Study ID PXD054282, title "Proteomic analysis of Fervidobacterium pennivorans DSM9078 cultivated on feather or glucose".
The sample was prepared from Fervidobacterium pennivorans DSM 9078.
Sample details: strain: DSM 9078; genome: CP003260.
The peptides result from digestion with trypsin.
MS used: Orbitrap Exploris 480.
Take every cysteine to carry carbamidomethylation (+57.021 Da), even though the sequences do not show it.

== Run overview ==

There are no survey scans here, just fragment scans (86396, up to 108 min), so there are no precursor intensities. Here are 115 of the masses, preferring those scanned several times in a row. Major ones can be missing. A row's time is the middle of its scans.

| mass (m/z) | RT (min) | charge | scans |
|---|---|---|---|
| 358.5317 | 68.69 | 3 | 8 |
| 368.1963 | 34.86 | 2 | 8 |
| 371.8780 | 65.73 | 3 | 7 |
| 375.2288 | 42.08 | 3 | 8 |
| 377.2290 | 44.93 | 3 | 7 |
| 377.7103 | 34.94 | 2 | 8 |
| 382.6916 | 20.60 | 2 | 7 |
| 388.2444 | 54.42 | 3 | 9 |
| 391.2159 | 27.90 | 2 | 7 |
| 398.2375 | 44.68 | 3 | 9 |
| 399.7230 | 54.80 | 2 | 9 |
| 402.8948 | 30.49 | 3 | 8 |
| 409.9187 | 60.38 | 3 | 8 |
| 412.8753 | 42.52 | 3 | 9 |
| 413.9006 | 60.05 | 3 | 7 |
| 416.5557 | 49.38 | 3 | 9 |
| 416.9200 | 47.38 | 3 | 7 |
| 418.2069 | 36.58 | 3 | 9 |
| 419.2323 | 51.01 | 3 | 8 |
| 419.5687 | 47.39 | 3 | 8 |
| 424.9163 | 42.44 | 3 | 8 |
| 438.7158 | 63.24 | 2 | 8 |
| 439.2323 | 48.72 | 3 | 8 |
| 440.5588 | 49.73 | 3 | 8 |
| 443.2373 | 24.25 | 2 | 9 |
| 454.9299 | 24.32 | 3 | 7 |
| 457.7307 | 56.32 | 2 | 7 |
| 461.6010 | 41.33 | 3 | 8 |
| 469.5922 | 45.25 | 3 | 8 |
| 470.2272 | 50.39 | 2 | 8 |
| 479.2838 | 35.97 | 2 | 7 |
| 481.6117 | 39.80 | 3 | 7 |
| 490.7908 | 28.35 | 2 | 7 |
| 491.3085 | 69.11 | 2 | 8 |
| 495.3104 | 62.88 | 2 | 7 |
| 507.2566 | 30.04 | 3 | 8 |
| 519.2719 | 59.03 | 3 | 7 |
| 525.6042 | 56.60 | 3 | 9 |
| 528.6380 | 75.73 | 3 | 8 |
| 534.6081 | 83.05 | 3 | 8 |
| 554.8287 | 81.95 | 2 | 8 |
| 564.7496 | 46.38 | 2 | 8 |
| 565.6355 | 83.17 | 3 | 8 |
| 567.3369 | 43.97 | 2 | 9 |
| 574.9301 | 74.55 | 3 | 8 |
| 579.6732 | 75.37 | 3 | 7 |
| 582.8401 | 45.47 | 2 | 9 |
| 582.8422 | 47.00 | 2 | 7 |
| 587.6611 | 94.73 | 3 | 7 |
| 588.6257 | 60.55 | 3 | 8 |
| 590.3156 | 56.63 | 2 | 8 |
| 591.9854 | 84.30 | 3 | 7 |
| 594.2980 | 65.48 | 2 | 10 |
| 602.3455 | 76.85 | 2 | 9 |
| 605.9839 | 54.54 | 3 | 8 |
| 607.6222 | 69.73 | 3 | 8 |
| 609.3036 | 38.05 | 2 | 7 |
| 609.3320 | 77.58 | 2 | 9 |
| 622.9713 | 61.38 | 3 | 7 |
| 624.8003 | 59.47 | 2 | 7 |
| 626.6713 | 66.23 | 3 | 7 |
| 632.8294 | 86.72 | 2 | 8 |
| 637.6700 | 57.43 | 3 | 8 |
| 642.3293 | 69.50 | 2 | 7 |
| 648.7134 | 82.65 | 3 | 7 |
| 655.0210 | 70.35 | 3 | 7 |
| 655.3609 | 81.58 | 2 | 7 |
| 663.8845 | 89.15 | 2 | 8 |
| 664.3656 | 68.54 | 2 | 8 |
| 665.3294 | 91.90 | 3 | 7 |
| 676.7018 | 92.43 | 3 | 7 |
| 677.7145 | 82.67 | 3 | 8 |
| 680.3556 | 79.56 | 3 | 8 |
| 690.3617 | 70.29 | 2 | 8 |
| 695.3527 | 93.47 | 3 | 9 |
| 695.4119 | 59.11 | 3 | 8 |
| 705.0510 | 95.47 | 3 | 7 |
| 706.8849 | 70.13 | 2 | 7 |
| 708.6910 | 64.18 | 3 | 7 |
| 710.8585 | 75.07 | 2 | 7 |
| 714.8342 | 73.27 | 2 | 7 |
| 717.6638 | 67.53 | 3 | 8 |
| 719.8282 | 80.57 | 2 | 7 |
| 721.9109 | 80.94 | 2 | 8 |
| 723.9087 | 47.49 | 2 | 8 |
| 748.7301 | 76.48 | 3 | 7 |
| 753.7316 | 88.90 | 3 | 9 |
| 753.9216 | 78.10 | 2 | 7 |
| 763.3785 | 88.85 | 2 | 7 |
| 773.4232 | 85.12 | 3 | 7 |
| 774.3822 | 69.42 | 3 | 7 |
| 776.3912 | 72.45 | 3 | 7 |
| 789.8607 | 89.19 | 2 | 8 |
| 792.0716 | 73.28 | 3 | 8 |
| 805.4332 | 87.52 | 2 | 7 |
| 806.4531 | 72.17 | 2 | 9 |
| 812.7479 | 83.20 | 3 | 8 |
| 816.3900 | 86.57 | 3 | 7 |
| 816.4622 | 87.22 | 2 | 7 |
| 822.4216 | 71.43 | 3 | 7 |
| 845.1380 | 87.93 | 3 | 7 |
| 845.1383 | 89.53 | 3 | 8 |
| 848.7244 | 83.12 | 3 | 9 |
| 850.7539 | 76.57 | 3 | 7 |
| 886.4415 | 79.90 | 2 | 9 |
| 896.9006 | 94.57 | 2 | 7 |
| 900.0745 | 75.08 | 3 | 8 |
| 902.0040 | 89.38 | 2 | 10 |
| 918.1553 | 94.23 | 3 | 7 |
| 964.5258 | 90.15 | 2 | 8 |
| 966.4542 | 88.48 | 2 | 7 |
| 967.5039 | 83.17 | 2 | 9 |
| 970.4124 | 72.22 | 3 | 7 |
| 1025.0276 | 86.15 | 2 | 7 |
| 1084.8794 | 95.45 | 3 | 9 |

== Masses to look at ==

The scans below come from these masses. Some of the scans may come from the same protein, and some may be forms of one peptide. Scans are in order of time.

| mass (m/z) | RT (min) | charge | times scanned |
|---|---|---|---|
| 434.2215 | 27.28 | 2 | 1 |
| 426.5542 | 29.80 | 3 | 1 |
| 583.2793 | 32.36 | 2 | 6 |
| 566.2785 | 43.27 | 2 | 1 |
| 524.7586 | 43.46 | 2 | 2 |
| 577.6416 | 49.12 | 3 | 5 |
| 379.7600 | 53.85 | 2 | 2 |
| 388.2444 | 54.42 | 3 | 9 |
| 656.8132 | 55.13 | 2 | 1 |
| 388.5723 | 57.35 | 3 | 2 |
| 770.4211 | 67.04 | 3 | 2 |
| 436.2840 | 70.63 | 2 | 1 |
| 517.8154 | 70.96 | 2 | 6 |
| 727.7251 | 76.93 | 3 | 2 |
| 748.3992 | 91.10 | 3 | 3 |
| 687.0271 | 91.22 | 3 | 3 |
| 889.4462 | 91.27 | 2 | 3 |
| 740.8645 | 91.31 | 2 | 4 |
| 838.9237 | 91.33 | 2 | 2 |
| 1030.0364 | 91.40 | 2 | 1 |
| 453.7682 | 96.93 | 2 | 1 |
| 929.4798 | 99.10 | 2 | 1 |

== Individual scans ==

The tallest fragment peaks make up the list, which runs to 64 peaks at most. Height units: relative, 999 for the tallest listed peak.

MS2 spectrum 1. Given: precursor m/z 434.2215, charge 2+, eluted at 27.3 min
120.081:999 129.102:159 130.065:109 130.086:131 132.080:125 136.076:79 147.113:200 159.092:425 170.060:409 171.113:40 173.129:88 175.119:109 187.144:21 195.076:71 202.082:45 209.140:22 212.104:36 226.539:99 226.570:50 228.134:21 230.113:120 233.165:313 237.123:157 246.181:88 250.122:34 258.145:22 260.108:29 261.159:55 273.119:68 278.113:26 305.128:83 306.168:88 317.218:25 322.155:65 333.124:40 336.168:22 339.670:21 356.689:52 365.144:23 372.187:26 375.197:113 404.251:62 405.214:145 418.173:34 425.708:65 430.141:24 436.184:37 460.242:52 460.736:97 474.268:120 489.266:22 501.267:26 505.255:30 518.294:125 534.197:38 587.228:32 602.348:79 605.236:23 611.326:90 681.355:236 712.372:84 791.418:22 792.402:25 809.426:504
Hits:
1. WYNSAVK: 99%
Marked peaks:
y1	147.113
y2	246.181
y3	317.218
y4	404.251
y5	518.294
y6	681.355
y1-H2O	129.102
y1-NH3	130.086
y5-NH3	501.267
b4-NH3	534.197
b5-NH3	605.236
a2	322.155
precursor-NH3^2	425.708
SAV internal	258.145
NSA internal	273.119
YNS internal	365.144
NSAV internal	372.187
YNSA internal	436.184
imm(Y)	136.076
imm(W)	159.092

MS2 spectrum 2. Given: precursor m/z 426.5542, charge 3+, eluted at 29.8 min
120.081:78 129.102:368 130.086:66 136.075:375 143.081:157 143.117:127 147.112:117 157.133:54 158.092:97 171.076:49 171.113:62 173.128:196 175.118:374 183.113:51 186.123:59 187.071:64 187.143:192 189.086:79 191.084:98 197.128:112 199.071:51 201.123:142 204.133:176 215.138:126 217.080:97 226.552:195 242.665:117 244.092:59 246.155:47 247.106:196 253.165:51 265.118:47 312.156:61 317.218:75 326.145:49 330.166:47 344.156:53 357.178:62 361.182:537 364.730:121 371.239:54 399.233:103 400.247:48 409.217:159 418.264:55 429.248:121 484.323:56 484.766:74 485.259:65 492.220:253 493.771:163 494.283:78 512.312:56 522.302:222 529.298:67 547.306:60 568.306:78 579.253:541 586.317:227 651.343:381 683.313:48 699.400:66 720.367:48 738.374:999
Hits:
1. KTIGEGLSMGER: 99%
Marked peaks:
y1	175.118
y3	361.182
y4	492.220
y5	579.253
b5	529.298
b6	586.317
b7	699.400
y1-NH3	158.092
y3-NH3	344.156
b6-H2O	568.306
GEG internal	244.092
IGEG internal	357.178

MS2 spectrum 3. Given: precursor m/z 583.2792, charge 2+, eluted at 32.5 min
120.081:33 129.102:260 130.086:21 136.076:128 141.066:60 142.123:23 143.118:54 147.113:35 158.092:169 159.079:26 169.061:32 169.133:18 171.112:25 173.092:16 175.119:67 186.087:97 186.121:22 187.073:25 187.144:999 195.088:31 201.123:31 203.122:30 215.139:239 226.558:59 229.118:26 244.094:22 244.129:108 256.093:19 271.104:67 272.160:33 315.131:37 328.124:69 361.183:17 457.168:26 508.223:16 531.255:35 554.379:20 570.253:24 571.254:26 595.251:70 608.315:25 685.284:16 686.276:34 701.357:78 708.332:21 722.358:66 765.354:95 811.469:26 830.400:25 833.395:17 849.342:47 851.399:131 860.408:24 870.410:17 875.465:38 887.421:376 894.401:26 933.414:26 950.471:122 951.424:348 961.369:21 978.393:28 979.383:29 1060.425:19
Hits:
1. TIGEGLSM[Oxidation]GER: 99%
Marked peaks:
y1	175.119
y3	361.183
y4	508.223
y5	595.251
y6	708.332
y7	765.354
y8	894.401
y9	951.424
b2	215.139
b3	272.160
y1-NH3	158.092
y5-CH4SO	531.255
y7-CH4SO	701.357
y8-CH4SO	830.400
y9-CH4SO	887.421
y9-H2O	933.414
a2	187.144
IG-CO internal	143.118
GE-H2O internal	169.061
IG internal	171.112
GE internal	187.073
LS internal	201.123
GEG internal	244.094
Another precursor seems to contribute: TLVENGNVYR, 2+, precursor 582.80. Ions: y5 608.315, y6 722.358, y7 851.399, y8 950.471

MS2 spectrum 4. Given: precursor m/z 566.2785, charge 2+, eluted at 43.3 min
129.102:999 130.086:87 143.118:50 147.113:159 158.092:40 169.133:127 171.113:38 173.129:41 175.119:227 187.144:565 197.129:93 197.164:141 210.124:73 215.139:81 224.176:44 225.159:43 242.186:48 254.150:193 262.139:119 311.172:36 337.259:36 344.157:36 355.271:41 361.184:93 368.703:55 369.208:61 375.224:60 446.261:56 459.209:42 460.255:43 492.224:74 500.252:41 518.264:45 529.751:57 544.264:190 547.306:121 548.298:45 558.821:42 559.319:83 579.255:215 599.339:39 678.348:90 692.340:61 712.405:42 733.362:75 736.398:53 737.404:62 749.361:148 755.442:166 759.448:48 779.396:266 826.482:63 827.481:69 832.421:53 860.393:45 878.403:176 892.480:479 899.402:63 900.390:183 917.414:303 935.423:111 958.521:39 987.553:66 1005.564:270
Hits:
1. TIGE[Dehydrated]GLSMGER: 30%
2. T[Dehydrated]IGEGLSMGER: 5%
Too few site-determining ions to place the modification firmly.
Marked peaks (best match):
y1	175.119
y3	361.184
y4	492.224
y5	579.255
y6	692.340
y7	749.361
y8	860.393
y9	917.414
y9^2	459.209
b2	215.139
y1-NH3	158.092
y3-NH3	344.157
y9-H2O	899.402
y9-NH3	900.390
b2-H2O	197.129
b3-H2O	254.150
a2	187.144

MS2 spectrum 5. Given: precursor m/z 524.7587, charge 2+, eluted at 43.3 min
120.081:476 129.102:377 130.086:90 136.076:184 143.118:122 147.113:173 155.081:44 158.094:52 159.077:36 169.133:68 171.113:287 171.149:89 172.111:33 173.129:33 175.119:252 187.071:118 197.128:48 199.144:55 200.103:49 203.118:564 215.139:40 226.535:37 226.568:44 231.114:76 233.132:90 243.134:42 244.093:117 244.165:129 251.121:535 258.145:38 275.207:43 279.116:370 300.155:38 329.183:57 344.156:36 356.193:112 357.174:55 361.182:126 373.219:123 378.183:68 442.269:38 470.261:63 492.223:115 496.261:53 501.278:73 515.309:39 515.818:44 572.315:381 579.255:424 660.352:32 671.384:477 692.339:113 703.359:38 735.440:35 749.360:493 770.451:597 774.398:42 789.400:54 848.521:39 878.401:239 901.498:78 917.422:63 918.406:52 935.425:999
Relative to scan 2, this peptide measures about 229.14 Da lighter. Recurring here: scan 2's y1, y3, y4 and y5. Shifted by that mass: scan 2's b5 to 300.155 (b3 here), b6 to 357.174 (b4 here), b7 to 470.261 (b5 here).
Hits:
1. IGEGLSMGER: 99%
Marked peaks:
y1	175.119
y3	361.182
y4	492.223
y5	579.255
y6	692.339
y7	749.360
y8	878.401
y9	935.425
b2	171.113
b3	300.155
b4	357.174
b5	470.261
y1-NH3	158.094
y3-NH3	344.156
y9-H2O	917.422
y9-NH3	918.406
a2	143.118
a4	329.183
a5	442.269
GEG internal	244.093
GLS internal	258.145

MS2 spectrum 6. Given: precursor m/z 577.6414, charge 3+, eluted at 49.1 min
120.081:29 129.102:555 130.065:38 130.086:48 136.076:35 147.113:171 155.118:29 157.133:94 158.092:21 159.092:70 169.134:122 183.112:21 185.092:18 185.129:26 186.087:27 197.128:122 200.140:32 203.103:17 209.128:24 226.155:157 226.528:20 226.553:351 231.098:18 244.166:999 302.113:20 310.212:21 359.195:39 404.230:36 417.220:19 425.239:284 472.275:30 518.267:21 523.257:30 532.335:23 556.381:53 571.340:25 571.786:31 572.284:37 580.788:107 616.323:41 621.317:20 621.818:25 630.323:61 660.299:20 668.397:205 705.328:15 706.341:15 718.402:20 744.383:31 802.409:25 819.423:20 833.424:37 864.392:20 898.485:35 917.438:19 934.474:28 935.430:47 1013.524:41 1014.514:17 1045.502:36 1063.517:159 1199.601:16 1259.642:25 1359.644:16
Hits:
1. KAGFKWDTEPVIDPK: 99%
Marked peaks:
y1	147.113
y2	244.166
y3	359.195
y4	472.275
y5	571.340
y6	668.397
y8	898.485
y9	1013.524
y10	1199.601
b2	200.140
b4	404.230
b5	532.335
b6	718.402
b7	833.424
b7^2	417.220
b8	934.474
b9	1063.517
b10^2	580.788
b11	1259.642
b11^2	630.323
b13^2	744.383
y1-H2O	129.102
y1-NH3	130.086
y2-H2O	226.155
b2-NH3	183.112
b3-H2O^2	120.081
b8-NH3	917.438
b9-H2O	1045.502
b9-H2O^2	523.257
b10-H2O^2	571.786
b10-NH3^2	572.284
b11-H2O^2	621.317
b11-NH3^2	621.818
PV-CO internal	169.134
PV internal	197.128
TE-CO internal	203.103
TE internal	231.098
WD internal	302.113
PVI internal	310.212
PVID internal	425.239
imm(W)	159.092

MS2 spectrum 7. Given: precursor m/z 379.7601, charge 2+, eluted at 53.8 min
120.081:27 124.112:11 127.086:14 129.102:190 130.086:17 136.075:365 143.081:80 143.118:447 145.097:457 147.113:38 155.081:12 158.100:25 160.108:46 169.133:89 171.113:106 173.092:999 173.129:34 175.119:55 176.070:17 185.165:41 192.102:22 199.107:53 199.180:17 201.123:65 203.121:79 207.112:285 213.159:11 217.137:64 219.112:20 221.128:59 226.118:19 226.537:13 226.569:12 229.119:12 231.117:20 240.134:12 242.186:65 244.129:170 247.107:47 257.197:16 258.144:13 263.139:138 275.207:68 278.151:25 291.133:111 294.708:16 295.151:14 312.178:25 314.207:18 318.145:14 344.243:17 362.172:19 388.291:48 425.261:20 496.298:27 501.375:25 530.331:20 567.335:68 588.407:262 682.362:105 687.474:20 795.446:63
Hits:
1. AVSLLKK: 99%
Marked peaks:
y1	147.113
y2	275.207
y3	388.291
y4	501.375
y5	588.407
y5^2	294.708
y6	687.474
y6^2	344.243
b2	171.113
b3	258.144
y1-H2O	129.102
y1-NH3	130.086
y2-H2O	257.197
b3-H2O	240.134
a2	143.118
SLL internal	314.207

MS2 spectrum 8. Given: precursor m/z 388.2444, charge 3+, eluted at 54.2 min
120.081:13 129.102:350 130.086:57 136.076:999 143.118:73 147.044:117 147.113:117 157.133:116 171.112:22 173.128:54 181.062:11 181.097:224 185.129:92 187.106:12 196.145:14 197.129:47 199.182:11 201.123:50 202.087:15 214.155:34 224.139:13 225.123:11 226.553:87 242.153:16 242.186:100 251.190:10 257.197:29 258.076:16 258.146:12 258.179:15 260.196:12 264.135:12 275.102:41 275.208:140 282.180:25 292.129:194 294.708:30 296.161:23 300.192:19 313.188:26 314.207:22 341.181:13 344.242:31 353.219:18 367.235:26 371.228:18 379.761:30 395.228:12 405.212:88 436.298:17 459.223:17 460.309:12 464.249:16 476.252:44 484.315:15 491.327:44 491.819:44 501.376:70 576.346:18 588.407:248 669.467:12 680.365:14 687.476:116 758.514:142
Against scan 7, this peptide measures about 404.21 Da heavier. The peaks in common include scan 7's y1, y2, y4, y5, y5^2, y6 and y6^2.
Hits:
1. YQLAVSLLKK: 99%
Marked peaks:
y1	147.113
y2	275.208
y4	501.376
y4^2	251.190
y5	588.407
y5^2	294.708
y6	687.476
y6^2	344.242
y7	758.514
y7^2	379.761
y8^2	436.298
b2	292.129
b3	405.212
b4	476.252
y1-H2O	129.102
y1-NH3	130.086
y2-H2O	257.197
y2-NH3	258.179
y6-H2O	669.467
y9-H2O^2	491.327
y9-NH3^2	491.819
b2-NH3	275.102
b4-NH3	459.223
a2	264.135
AV-CO internal	143.118
LA-CO internal	157.133
AV internal	171.112
SL-CO internal	173.128
LA internal	185.129
VS internal	187.106
SL internal	201.123
LK internal	242.186
AVS internal	258.146
VSL-H2O internal	282.180
VSL internal	300.192
QLA internal	313.188
SLL internal	314.207
LAVS internal	371.228
imm(Y)	136.076

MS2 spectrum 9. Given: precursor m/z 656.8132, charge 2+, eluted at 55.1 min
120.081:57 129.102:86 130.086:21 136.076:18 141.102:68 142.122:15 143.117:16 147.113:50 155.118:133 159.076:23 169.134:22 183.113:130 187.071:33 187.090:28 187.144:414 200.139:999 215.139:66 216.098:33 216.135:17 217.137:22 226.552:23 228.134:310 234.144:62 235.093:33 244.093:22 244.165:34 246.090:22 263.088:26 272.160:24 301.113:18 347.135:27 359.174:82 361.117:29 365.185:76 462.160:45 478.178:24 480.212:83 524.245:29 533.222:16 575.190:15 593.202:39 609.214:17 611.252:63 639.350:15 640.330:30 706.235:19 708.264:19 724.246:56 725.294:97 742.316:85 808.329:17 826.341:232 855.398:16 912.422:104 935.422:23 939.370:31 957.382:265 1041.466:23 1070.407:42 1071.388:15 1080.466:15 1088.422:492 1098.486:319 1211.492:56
Compared with scan 3, this peptide measures about 147.07 Da heavier. The peaks in common include scan 3's b2 and b3. Moved by the same mass: that scan's y5 to 742.316 (y6 here), y6 to 855.398 (y7 here), y7 to 912.422 (y8 here), y8 to 1041.466 (y9 here), y9 to 1098.486 (y10 here).
Hits:
1. TIGEGLSMGERY: 99%
Marked peaks:
y4	524.245
y6	742.316
y7	855.398
y8	912.422
y9	1041.466
y10	1098.486
b2	215.139
b3	272.160
y6-NH3	725.294
y10-H2O	1080.466
b7-H2O	640.330
a2	187.144
a3	244.165
GEG internal	244.093
imm(Y)	136.076

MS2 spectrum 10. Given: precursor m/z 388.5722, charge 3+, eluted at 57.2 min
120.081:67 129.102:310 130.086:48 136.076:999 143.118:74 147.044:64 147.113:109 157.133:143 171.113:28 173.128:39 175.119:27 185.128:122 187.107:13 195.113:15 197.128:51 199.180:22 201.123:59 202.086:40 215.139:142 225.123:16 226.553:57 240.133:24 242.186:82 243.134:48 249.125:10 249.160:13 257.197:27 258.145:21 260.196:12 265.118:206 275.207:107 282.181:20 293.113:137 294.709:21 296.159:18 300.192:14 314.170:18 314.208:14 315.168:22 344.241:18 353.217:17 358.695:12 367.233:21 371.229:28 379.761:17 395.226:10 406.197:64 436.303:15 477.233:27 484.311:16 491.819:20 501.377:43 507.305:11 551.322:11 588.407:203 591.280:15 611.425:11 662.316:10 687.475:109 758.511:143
Compared with scan 8, the neutral mass is about 0.98 Da heavier. The peaks in common include scan 8's y4, y5, y5^2, y6, y6^2, y7, y7^2 and y8^2. Moved by the same mass: that scan's b2 to 293.113, b3 to 406.197, b4 to 477.233.
Hits:
1. YQ[Deamidated]LAVSLLKK: 98%
Marked peaks:
y1	147.113
y2	275.207
y4	501.377
y5	588.407
y5^2	294.709
y6	687.475
y6^2	344.241
y7	758.511
y7^2	379.761
y8^2	436.303
b2	293.113
b3	406.197
b4	477.233
y1-H2O	129.102
y1-NH3	130.086
y2-H2O	257.197
y9-H2O^2	491.819
a2	265.118
AV-CO internal	143.118
LA-CO internal	157.133
AV internal	171.113
SL-CO internal	173.128
LA internal	185.128
VS internal	187.107
SL internal	201.123
Q[Deamidated]L-CO internal	215.139
AVS-H2O internal	240.133
LK internal	242.186
Q[Deamidated]L internal	243.134
AVS internal	258.145
VSL-H2O internal	282.181
VSL internal	300.192
Q[Deamidated]LA internal	314.170
SLL internal	314.208
LAVS internal	371.229
imm(Y)	136.076

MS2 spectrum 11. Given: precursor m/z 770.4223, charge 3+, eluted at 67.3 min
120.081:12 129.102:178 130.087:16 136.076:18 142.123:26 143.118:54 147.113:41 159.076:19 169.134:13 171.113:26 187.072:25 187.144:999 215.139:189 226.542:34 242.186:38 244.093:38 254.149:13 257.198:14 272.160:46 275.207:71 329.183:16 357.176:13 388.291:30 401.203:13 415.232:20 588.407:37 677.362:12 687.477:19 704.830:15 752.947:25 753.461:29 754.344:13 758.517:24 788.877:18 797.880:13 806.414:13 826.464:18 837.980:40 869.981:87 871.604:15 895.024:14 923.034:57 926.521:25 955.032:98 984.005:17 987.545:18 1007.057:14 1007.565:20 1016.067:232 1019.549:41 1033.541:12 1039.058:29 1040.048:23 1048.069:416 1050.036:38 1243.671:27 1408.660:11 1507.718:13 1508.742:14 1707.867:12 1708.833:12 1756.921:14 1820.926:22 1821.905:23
Relative to scan 8, the neutral mass is about 1146.53 Da heavier. The peaks in common include that scan's y1, y2, y5, y6 and y7.
Hits:
1. TIGEGLSM[Oxidation]GERYQLAVSLLKK: 99%
Marked peaks:
y1	147.113
y2	275.207
y3	388.291
y5	588.407
y6	687.477
y7	758.517
y8	871.604
y13^2	752.947
y14^2	826.464
y15^2	869.981
y16^2	926.521
y17^2	955.032
y18^2	1019.549
y19^2	1048.069
b2	215.139
b3	272.160
b4	401.203
y1-H2O	129.102
y1-NH3	130.087
y2-H2O	257.198
y15-CH4SO^2	837.980
y17-CH4SO^2	923.034
y19-CH4SO^2	1016.067
y19-H2O^2	1039.058
b3-H2O	254.149
a2	187.144
IG-CO internal	143.118
GE-CO internal	159.076
IG internal	171.113
GE internal	187.072
LK internal	242.186
GEG internal	244.093
IGEG internal	357.176
imm(Y)	136.076

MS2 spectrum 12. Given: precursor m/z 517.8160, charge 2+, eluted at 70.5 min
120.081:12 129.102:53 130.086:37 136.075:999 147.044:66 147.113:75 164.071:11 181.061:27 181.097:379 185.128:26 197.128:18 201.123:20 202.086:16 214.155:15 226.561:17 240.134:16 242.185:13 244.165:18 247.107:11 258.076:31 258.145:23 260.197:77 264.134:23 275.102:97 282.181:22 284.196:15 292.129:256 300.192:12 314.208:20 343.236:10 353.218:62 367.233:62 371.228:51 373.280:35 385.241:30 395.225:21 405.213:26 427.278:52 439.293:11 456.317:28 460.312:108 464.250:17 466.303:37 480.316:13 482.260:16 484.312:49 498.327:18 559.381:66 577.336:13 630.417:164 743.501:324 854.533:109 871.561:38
Relative to scan 8, the neutral mass is about 128.09 Da lighter. Shared peaks include scan 8's b2, b3 and y1. Shifted by that mass: scan 8's y4 to 373.280 (y3 here), y5 to 460.312 (y4 here), y6 to 559.381 (y5 here), y7 to 630.417 (y6 here).
Hits:
1. YQLAVSLLK: 99%
Marked peaks:
y1	147.113
y2	260.197
y3	373.280
y4	460.312
y5	559.381
y6	630.417
y7	743.501
y8	871.561
b2	292.129
b3	405.213
y1-H2O	129.102
y1-NH3	130.086
y2-H2O	242.185
y8-NH3	854.533
y8-H2O^2	427.278
b2-NH3	275.102
a2	264.134
LA internal	185.128
SL internal	201.123
AVS-H2O internal	240.134
AVS internal	258.145
VSL-H2O internal	282.181
LAV internal	284.196
VSL internal	300.192
SLL internal	314.208
LAVS internal	371.228
imm(Y)	136.075

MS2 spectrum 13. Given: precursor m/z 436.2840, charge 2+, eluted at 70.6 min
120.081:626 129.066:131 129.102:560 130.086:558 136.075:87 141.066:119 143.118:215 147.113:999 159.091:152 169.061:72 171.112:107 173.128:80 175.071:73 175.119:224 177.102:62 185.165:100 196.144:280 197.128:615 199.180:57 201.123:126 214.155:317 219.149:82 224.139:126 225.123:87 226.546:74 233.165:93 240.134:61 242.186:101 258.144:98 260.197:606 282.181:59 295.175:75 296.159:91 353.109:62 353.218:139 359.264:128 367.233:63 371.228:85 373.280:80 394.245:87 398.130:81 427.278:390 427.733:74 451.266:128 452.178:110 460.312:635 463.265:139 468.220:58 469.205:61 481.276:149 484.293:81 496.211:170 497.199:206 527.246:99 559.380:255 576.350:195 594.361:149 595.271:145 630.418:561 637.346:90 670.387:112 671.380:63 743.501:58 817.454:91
Relative to scan 12, the neutral mass is about 163.06 Da lighter. The peaks in common include that scan's y1, y2, y3, y4, y5, y6 and y7.
Hits:
1. QLAVSLLK: 99%
Marked peaks:
y1	147.113
y2	260.197
y3	373.280
y4	460.312
y5	559.380
y6	630.418
y7	743.501
y1-H2O	129.102
y1-NH3	130.086
y2-H2O	242.186
b2-H2O	224.139
b2-NH3	225.123
b3-H2O	295.175
b3-NH3	296.159
b4-H2O	394.245
b5-H2O	481.276
b6-H2O	594.361
a2	214.155
precursor-H2O^2	427.278
AV-CO internal	143.118
AV internal	171.112
SL-CO internal	173.128
SL internal	201.123
AVS-H2O internal	240.134
AVS internal	258.144
LAVS internal	371.228

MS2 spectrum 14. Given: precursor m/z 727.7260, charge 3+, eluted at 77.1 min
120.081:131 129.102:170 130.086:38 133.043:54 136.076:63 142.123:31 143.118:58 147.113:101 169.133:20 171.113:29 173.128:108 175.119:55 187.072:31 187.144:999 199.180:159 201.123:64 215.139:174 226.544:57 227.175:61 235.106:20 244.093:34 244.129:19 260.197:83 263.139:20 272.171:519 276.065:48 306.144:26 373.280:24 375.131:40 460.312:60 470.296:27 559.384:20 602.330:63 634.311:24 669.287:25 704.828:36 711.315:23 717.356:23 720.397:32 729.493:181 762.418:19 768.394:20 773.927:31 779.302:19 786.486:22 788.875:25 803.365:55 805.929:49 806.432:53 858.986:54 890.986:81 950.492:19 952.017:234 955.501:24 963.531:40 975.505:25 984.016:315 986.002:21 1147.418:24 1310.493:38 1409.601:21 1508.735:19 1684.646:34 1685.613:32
Compared with scan 11, the neutral mass is about 128.09 Da lighter. The peaks in common include scan 11's b2 and y1. Moved by the same mass, divided by the ion's charge: scan 11's y3 to 260.197 (y2 here), y5 to 460.312 (y4 here), y6 to 559.384 (y5 here), y14^2 to 762.418 (y13^2 here), y15^2 to 805.929 (y14^2 here).
Hits:
1. TIGEGLSM[Oxidation]GERYQLAVSLLK: 99%
Marked peaks:
y1	147.113
y2	260.197
y3	373.280
y3^2	187.144
y4	460.312
y5	559.384
y13^2	762.418
y14^2	805.929
y16^2	890.986
y17^2	955.501
y18^2	984.016
b2	215.139
y1-H2O	129.102
y1-NH3	130.086
y14-CH4SO^2	773.927
y16-CH4SO^2	858.986
y18-CH4SO^2	952.017
y18-NH3^2	975.505
b13-NH3^2	711.315
IG-CO internal	143.118
IG internal	171.113
LS-CO internal	173.128
GE internal	187.072
LL-CO internal	199.180
LS internal	201.123
LL internal	227.175
GEG internal	244.093
imm(Y)	136.076
y14^2 iso1	806.432

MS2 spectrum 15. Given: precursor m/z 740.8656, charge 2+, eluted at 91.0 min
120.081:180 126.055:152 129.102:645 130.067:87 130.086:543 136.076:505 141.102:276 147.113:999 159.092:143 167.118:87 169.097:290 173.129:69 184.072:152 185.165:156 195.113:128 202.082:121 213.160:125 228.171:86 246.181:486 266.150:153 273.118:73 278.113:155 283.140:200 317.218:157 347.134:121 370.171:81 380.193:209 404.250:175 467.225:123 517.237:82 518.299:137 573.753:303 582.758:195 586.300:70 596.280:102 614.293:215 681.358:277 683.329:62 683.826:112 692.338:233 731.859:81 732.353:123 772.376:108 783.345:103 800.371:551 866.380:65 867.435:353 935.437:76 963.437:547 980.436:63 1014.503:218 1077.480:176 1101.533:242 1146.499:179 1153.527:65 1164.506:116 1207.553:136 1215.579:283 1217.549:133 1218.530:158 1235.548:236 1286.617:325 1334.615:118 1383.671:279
Compared with scan 1, this peptide measures about 613.29 Da heavier. Shared peaks include scan 1's y1, y2, y3, y4 and y6.
Hits:
1. PPANSFWYNSAVK: 99%
Marked peaks:
y1	147.113
y2	246.181
y3	317.218
y4	404.250
y6	681.358
y7	867.435
y8	1014.503
y9	1101.533
y10	1215.579
y11	1286.617
y12	1383.671
y12^2	692.338
b2	195.113
b3	266.150
b4	380.193
b5	467.225
b6	614.293
b7	800.371
b8	963.437
b9	1077.480
b10	1164.506
b11	1235.548
b12	1334.615
y1-H2O	129.102
y1-NH3	130.086
y2-H2O	228.171
y12-H2O^2	683.329
y12-NH3^2	683.826
b6-H2O	596.280
b7-NH3	783.345
b10-H2O	1146.499
b11-NH3	1218.530
a2	167.118
a6	586.300
a7	772.376
a8	935.437
a11	1207.553
precursor-H2O^2	731.859
precursor-NH3^2	732.353
PA-CO internal	141.102
PA internal	169.097
NS-H2O internal	184.072
NS internal	202.082
ANS internal	273.118
YN internal	278.113
PAN internal	283.140
PANS internal	370.171
PANSF internal	517.237
imm(F)	120.081
imm(Y)	136.076
imm(W)	159.092

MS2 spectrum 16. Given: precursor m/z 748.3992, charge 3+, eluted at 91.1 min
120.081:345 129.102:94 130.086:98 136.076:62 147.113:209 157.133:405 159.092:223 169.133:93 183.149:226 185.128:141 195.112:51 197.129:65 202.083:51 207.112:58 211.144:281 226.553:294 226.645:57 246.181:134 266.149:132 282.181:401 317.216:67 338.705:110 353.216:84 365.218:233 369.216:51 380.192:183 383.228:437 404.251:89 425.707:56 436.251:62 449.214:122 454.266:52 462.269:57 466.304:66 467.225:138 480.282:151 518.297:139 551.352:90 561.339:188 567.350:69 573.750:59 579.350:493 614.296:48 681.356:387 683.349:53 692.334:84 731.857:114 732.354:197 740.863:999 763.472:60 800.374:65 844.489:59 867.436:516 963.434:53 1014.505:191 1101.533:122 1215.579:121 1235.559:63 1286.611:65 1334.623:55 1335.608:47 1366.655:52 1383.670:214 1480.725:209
Compared with scan 15, the neutral mass is about 762.46 Da heavier. The peaks in common include that scan's y6, y7, y8, y9, y10, y11, y12 and y12^2.
Hits:
1. AIPLATPVPPANSFWYNSAVK: 99%
Marked peaks:
y1	147.113
y2	246.181
y3	317.216
y4	404.251
y5	518.297
y6	681.356
y7	867.436
y8	1014.505
y9	1101.533
y10	1215.579
y11	1286.611
y12	1383.670
y12^2	692.334
y13	1480.725
y13^2	740.863
b2	185.128
b3	282.181
b5	466.304
b6	567.350
b8	763.472
y1-H2O	129.102
y1-NH3	130.086
y7-NH3^2	425.707
y12-NH3	1366.655
y13-H2O^2	731.857
y13-NH3^2	732.354
a2	157.133
PV-CO internal	169.133
IP-CO internal	183.149
PP internal	195.112
PV internal	197.129
NS internal	202.083
IP internal	211.144
PPA internal	266.149
VPPA internal	365.218
ATPV internal	369.216
PPAN internal	380.192
PLAT internal	383.228
PVPPA internal	462.269
PPANS internal	467.225
PLATP internal	480.282
PLATPV internal	579.350
PPANSF internal	614.296
imm(F)	120.081
imm(Y)	136.076
imm(W)	159.092

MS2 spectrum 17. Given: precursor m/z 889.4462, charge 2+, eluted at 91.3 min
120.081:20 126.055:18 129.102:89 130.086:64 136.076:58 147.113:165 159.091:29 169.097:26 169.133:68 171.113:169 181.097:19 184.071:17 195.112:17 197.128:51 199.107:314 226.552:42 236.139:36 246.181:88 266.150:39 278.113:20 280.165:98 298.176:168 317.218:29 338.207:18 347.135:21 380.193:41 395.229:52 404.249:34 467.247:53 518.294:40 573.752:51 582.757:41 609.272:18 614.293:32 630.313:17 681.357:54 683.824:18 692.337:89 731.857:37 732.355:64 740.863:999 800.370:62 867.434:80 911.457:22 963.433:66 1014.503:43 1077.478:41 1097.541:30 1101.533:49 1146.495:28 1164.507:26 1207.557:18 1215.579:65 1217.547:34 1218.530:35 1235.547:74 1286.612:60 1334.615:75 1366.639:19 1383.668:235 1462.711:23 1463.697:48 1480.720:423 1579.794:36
Against scan 15, the neutral mass is about 297.16 Da heavier. Shared peaks include that scan's y6, y7, y8, y9, y10, y11, y12 and y12^2. Moved by the same mass: scan 15's b6 to 911.457 (b9 here), b7 to 1097.541 (b10 here).
Hits:
1. TPVPPANSFWYNSAVK: 99%
Marked peaks:
y1	147.113
y2	246.181
y3	317.218
y4	404.249
y5	518.294
y6	681.357
y7	867.434
y8	1014.503
y9	1101.533
y10	1215.579
y11	1286.612
y12	1383.668
y12^2	692.337
y13	1480.720
y13^2	740.863
y14	1579.794
b2	199.107
b3	298.176
b4	395.229
b9	911.457
b10	1097.541
y1-H2O	129.102
y1-NH3	130.086
y12-NH3	1366.639
y12-NH3^2	683.824
y13-H2O	1462.711
y13-NH3	1463.697
y13-H2O^2	731.857
y13-NH3^2	732.355
b2-H2O	181.097
b3-H2O	280.165
a2	171.113
PA internal	169.097
PV-CO internal	169.133
PP internal	195.112
PV internal	197.128
PPA internal	266.150
YN internal	278.113
PPAN internal	380.193
PPANSF internal	614.293
imm(F)	120.081
imm(Y)	136.076
imm(W)	159.091

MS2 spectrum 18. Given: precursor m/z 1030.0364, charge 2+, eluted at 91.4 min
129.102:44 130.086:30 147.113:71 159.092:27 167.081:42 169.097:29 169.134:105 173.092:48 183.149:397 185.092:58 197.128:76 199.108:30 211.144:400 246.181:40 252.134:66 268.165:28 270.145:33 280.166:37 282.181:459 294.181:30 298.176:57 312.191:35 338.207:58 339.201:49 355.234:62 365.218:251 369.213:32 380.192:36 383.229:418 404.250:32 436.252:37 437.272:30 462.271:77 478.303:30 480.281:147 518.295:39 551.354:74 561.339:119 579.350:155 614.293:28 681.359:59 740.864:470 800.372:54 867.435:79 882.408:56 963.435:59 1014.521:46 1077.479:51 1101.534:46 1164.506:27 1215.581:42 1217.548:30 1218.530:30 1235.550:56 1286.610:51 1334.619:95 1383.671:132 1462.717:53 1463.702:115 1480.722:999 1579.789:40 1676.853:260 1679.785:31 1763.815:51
Against scan 16, the neutral mass is about 184.12 Da lighter. Shared peaks include that scan's y6, y7, y9, y10, y11, y12, y13 and y13^2. Shifted by that mass: scan 16's b5 to 282.181 (b3 here), b6 to 383.229 (b4 here), b8 to 579.350 (b6 here).
Hits:
1. PLATPVPPANSFWYNSAVK: 99%
Marked peaks:
y1	147.113
y2	246.181
y4	404.250
y5	518.295
y6	681.359
y7	867.435
y9	1101.534
y10	1215.581
y11	1286.610
y12	1383.671
y13	1480.722
y13^2	740.864
y14	1579.789
y15	1676.853
b2	211.144
b3	282.181
b4	383.229
b5	480.281
b6	579.350
y1-H2O	129.102
y1-NH3	130.086
y13-H2O	1462.717
y13-NH3	1463.702
b4-H2O	365.218
b5-H2O	462.271
b6-H2O	561.339
a2	183.149
a4	355.234
a6	551.354
PA internal	169.097
PV-CO internal	169.134
AT internal	173.092
PV internal	197.128
TP internal	199.108
ATP-H2O internal	252.134
ATP internal	270.145
TPV-H2O internal	280.166
PVP internal	294.181
TPV internal	298.176
ATPV internal	369.213
PPAN internal	380.192
PPANSF internal	614.293
imm(W)	159.092

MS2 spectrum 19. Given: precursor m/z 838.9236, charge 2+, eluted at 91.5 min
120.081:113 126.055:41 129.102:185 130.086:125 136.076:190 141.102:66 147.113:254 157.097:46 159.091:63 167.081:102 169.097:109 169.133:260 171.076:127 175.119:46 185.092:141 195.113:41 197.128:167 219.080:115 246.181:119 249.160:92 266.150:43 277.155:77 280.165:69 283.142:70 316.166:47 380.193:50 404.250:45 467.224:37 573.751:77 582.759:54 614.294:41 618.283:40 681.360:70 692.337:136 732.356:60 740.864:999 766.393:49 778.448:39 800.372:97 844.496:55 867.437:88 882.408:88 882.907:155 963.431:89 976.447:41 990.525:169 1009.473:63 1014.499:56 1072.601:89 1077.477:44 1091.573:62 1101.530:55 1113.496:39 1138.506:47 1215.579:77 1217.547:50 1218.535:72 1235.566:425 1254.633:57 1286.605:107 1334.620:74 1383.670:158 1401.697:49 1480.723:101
Compared with scan 17, the neutral mass is about 101.05 Da lighter. The peaks in common include scan 17's y8, y9, y10, y11, y12, y12^2, y13 and y13^2. Moved by the same mass: scan 17's b3 to 197.128 (b2 here).
Hits:
1. PVPPANSFWYNSAVK: 99%
Marked peaks:
y1	147.113
y2	246.181
y4	404.250
y6	681.360
y7	867.437
y8	1014.499
y9	1101.530
y10	1215.579
y11	1286.605
y12	1383.670
y12^2	692.337
y13	1480.723
y13^2	740.864
b2	197.128
y1-H2O	129.102
y1-NH3	130.086
y13-NH3^2	732.356
a2	169.133
PA-CO internal	141.102
PA internal	169.097
PP internal	195.113
PPA internal	266.150
PAN internal	283.142
PPAN internal	380.193
PPANS internal	467.224
PPANSF internal	614.294
imm(F)	120.081
imm(Y)	136.076
imm(W)	159.091

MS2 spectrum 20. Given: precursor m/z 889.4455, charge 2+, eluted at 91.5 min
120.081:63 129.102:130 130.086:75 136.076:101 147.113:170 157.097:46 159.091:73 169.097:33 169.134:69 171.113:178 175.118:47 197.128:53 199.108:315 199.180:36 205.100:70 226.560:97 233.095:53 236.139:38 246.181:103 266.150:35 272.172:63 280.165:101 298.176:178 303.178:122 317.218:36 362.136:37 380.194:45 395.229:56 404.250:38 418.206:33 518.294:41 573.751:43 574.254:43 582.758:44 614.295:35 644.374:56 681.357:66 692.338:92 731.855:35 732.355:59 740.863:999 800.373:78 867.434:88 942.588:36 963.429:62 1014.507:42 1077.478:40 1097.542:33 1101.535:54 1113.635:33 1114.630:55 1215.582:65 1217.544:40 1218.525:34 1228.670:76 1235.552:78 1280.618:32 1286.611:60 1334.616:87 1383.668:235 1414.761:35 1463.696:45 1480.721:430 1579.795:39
The same precursor as scan 17 and at about the same time. The peaks in common include that scan's y9, y10, y11, y12, y12^2, y13, y13^2 and y14.
Hits:
1. TPVPPANSFWYNSAVK: 99%
Marked peaks:
y1	147.113
y2	246.181
y3	317.218
y4	404.250
y5	518.294
y6	681.357
y7	867.434
y8	1014.507
y9	1101.535
y10	1215.582
y11	1286.611
y12	1383.668
y12^2	692.338
y13	1480.721
y13^2	740.863
y14	1579.795
b2	199.108
b3	298.176
b4	395.229
b10	1097.542
y1-H2O	129.102
y1-NH3	130.086
y13-NH3	1463.696
y13-H2O^2	731.855
y13-NH3^2	732.355
b3-H2O	280.165
a2	171.113
PA internal	169.097
PV-CO internal	169.134
PV internal	197.128
PPA internal	266.150
PPAN internal	380.194
PPANSF internal	614.295
imm(F)	120.081
imm(Y)	136.076
imm(W)	159.091

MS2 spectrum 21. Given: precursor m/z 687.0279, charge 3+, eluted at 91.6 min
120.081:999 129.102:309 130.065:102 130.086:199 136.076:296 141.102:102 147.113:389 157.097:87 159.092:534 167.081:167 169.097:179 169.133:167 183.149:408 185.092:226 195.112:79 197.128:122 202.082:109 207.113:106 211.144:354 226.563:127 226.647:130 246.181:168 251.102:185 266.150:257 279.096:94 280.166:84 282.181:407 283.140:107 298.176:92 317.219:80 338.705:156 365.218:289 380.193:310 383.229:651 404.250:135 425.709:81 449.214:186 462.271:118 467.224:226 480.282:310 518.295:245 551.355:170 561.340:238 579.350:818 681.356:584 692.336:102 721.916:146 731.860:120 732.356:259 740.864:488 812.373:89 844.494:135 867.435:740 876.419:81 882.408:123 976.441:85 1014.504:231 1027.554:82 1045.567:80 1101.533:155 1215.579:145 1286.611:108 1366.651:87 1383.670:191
Same neutral mass as scan 18, at another charge and at about the same time. Recurring here: that scan's y5, y6, y7, y9, y10, y11, y12 and y13^2.
Hits:
1. PLATPVPPANSFWYNSAVK: 99%
Marked peaks:
y1	147.113
y2	246.181
y3	317.219
y4	404.250
y5	518.295
y6	681.356
y7	867.435
y8	1014.504
y9	1101.533
y10	1215.579
y11	1286.611
y12	1383.670
y12^2	692.336
y13^2	740.864
b2	211.144
b3	282.181
b4	383.229
b5	480.282
b6	579.350
b9	844.494
b11	1045.567
y1-H2O	129.102
y1-NH3	130.086
y7-NH3^2	425.709
y12-NH3	1366.651
y13-H2O^2	731.860
y13-NH3^2	732.356
b4-H2O	365.218
b5-H2O	462.271
b6-H2O	561.340
b11-H2O	1027.554
a2	183.149
a6	551.355
PA-CO internal	141.102
PA internal	169.097
PV-CO internal	169.133
PP internal	195.112
PV internal	197.128
NS internal	202.082
PPA internal	266.150
TPV-H2O internal	280.166
PAN internal	283.140
TPV internal	298.176
PPAN internal	380.193
PPANS internal	467.224
imm(F)	120.081
imm(Y)	136.076
imm(W)	159.092

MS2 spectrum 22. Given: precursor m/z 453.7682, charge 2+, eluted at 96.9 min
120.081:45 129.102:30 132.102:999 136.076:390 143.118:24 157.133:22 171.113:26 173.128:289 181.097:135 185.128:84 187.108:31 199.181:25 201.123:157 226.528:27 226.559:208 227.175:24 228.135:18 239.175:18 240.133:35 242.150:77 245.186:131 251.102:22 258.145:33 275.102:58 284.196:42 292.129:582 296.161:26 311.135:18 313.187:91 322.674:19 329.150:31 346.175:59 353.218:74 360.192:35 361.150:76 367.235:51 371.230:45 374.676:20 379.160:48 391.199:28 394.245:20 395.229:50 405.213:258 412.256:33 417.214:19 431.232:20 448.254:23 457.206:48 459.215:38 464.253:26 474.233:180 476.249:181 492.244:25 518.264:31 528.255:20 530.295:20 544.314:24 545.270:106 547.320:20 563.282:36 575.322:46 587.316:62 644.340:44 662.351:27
Relative to scan 12, the neutral mass is about 128.10 Da lighter. Recurring here: that scan's b2 and b3. Shifted by that mass: that scan's y2 to 132.102 (y1 here), y3 to 245.186 (y2 here).
Hits:
1. YQLAVSLL: 99%
Marked peaks:
y1	132.102
y2	245.186
b2	292.129
b3	405.213
b4	476.249
b5	575.322
b6	662.351
y2-H2O	227.175
b2-NH3	275.102
b6-H2O	644.340
a4	448.254
a5	547.320
AV-CO internal	143.118
LA-CO internal	157.133
AV internal	171.113
SL-CO internal	173.128
LA internal	185.128
VS internal	187.108
SL internal	201.123
AVS-H2O internal	240.133
QL internal	242.150
AVS internal	258.145
LAV internal	284.196
QLA internal	313.187
LAVS internal	371.230
QLAV internal	412.256
imm(Y)	136.076

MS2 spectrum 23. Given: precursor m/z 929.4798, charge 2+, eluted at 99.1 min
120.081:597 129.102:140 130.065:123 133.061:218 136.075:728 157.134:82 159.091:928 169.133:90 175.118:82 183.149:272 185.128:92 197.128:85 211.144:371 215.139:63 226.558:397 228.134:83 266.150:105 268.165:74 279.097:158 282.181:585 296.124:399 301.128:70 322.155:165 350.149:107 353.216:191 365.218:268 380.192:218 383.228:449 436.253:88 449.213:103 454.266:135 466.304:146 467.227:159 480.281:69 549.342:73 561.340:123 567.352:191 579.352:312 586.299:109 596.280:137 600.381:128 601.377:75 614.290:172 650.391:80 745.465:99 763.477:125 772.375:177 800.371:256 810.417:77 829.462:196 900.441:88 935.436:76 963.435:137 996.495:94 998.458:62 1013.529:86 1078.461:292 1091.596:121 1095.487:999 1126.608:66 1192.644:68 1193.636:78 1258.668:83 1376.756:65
Relative to scan 16, the neutral mass is about 385.23 Da lighter. Recurring here: scan 16's b2, b3, b5, b6 and b8. Shifted by that mass: scan 16's y5 to 133.061 (y1 here), y6 to 296.124 (y2 here), y13 to 1095.487 (y9 here).
Hits:
1. AIPLATPVPPANSFWYN: 99%
Marked peaks:
y1	133.061
y2	296.124
y9	1095.487
b2	185.128
b3	282.181
b5	466.304
b6	567.352
b8	763.477
b14	1376.756
y2-NH3	279.097
y9-NH3	1078.461
b6-H2O	549.342
b8-H2O	745.465
a2	157.134
PV-CO internal	169.133
IP-CO internal	183.149
PV internal	197.128
IP internal	211.144
PPA internal	266.150
WY-CO internal	322.155
WY internal	350.149
VPPA internal	365.218
PPAN internal	380.192
PLAT internal	383.228
PPANS internal	467.227
PLATP internal	480.281
PLATPV internal	579.352
PPANSF internal	614.290
imm(F)	120.081
imm(Y)	136.075
imm(W)	159.091

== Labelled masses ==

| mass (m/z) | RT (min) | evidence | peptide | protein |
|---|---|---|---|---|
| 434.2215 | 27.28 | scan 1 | WYNSAVK | ABC-type dipeptide transport system, periplasmic component (H9UDD8) |
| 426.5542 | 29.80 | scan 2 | KTIGEGLSMGER | ABC-type dipeptide transport system, periplasmic component (H9UDD8) |
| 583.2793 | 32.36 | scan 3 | TIGEGLSM[Oxidation]GER | ABC-type dipeptide transport system, periplasmic component (H9UDD8) |
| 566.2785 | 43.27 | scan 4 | TIGE[Dehydrated]GLSMGER (only a guess) | ABC-type dipeptide transport system, periplasmic component (H9UDD8), if the peptide is right |
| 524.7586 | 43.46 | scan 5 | IGEGLSMGER | ABC-type dipeptide transport system, periplasmic component (H9UDD8) |
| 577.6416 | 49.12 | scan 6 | KAGFKWDTEPVIDPK | ABC-type dipeptide transport system, periplasmic component (H9UDD8) |
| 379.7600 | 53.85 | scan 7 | AVSLLKK | ABC-type dipeptide transport system, periplasmic component (H9UDD8) |
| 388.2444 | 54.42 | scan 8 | YQLAVSLLKK | ABC-type dipeptide transport system, periplasmic component (H9UDD8) |
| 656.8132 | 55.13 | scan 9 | TIGEGLSMGERY | ABC-type dipeptide transport system, periplasmic component (H9UDD8) |
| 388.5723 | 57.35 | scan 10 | YQ[Deamidated]LAVSLLKK | ABC-type dipeptide transport system, periplasmic component (H9UDD8) |
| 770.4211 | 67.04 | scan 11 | TIGEGLSM[Oxidation]GERYQLAVSLLKK | ABC-type dipeptide transport system, periplasmic component (H9UDD8) |
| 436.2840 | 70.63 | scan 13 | QLAVSLLK | ABC-type dipeptide transport system, periplasmic component (H9UDD8) |
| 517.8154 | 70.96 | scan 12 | YQLAVSLLK | ABC-type dipeptide transport system, periplasmic component (H9UDD8) |
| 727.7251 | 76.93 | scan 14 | TIGEGLSM[Oxidation]GERYQLAVSLLK | ABC-type dipeptide transport system, periplasmic component (H9UDD8) |
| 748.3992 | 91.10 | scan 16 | AIPLATPVPPANSFWYNSAVK | ABC-type dipeptide transport system, periplasmic component (H9UDD8) |
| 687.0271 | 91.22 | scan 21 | PLATPVPPANSFWYNSAVK | ABC-type dipeptide transport system, periplasmic component (H9UDD8) |
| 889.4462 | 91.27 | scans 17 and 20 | TPVPPANSFWYNSAVK | ABC-type dipeptide transport system, periplasmic component (H9UDD8) |
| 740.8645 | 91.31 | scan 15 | PPANSFWYNSAVK | ABC-type dipeptide transport system, periplasmic component (H9UDD8) |
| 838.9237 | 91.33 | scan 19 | PVPPANSFWYNSAVK | ABC-type dipeptide transport system, periplasmic component (H9UDD8) |
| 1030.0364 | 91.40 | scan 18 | PLATPVPPANSFWYNSAVK | ABC-type dipeptide transport system, periplasmic component (H9UDD8) |
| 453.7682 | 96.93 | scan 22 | YQLAVSLL | ABC-type dipeptide transport system, periplasmic component (H9UDD8) |
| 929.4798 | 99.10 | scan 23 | AIPLATPVPPANSFWYN | ABC-type dipeptide transport system, periplasmic component (H9UDD8) |

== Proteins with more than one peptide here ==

- Scans 1, 2, 3, 5, 6, 7, 8, 9, 10, 11, 12, 13, 14, 15, 16, 17, 18, 19, 20, 21, 22 and 23: 19 peptides of ABC-type dipeptide transport system, periplasmic component (Ferpe_1462, H9UDD8). These scans cover residues 360-415 of its 604 residues. Scan 4 may belong here too.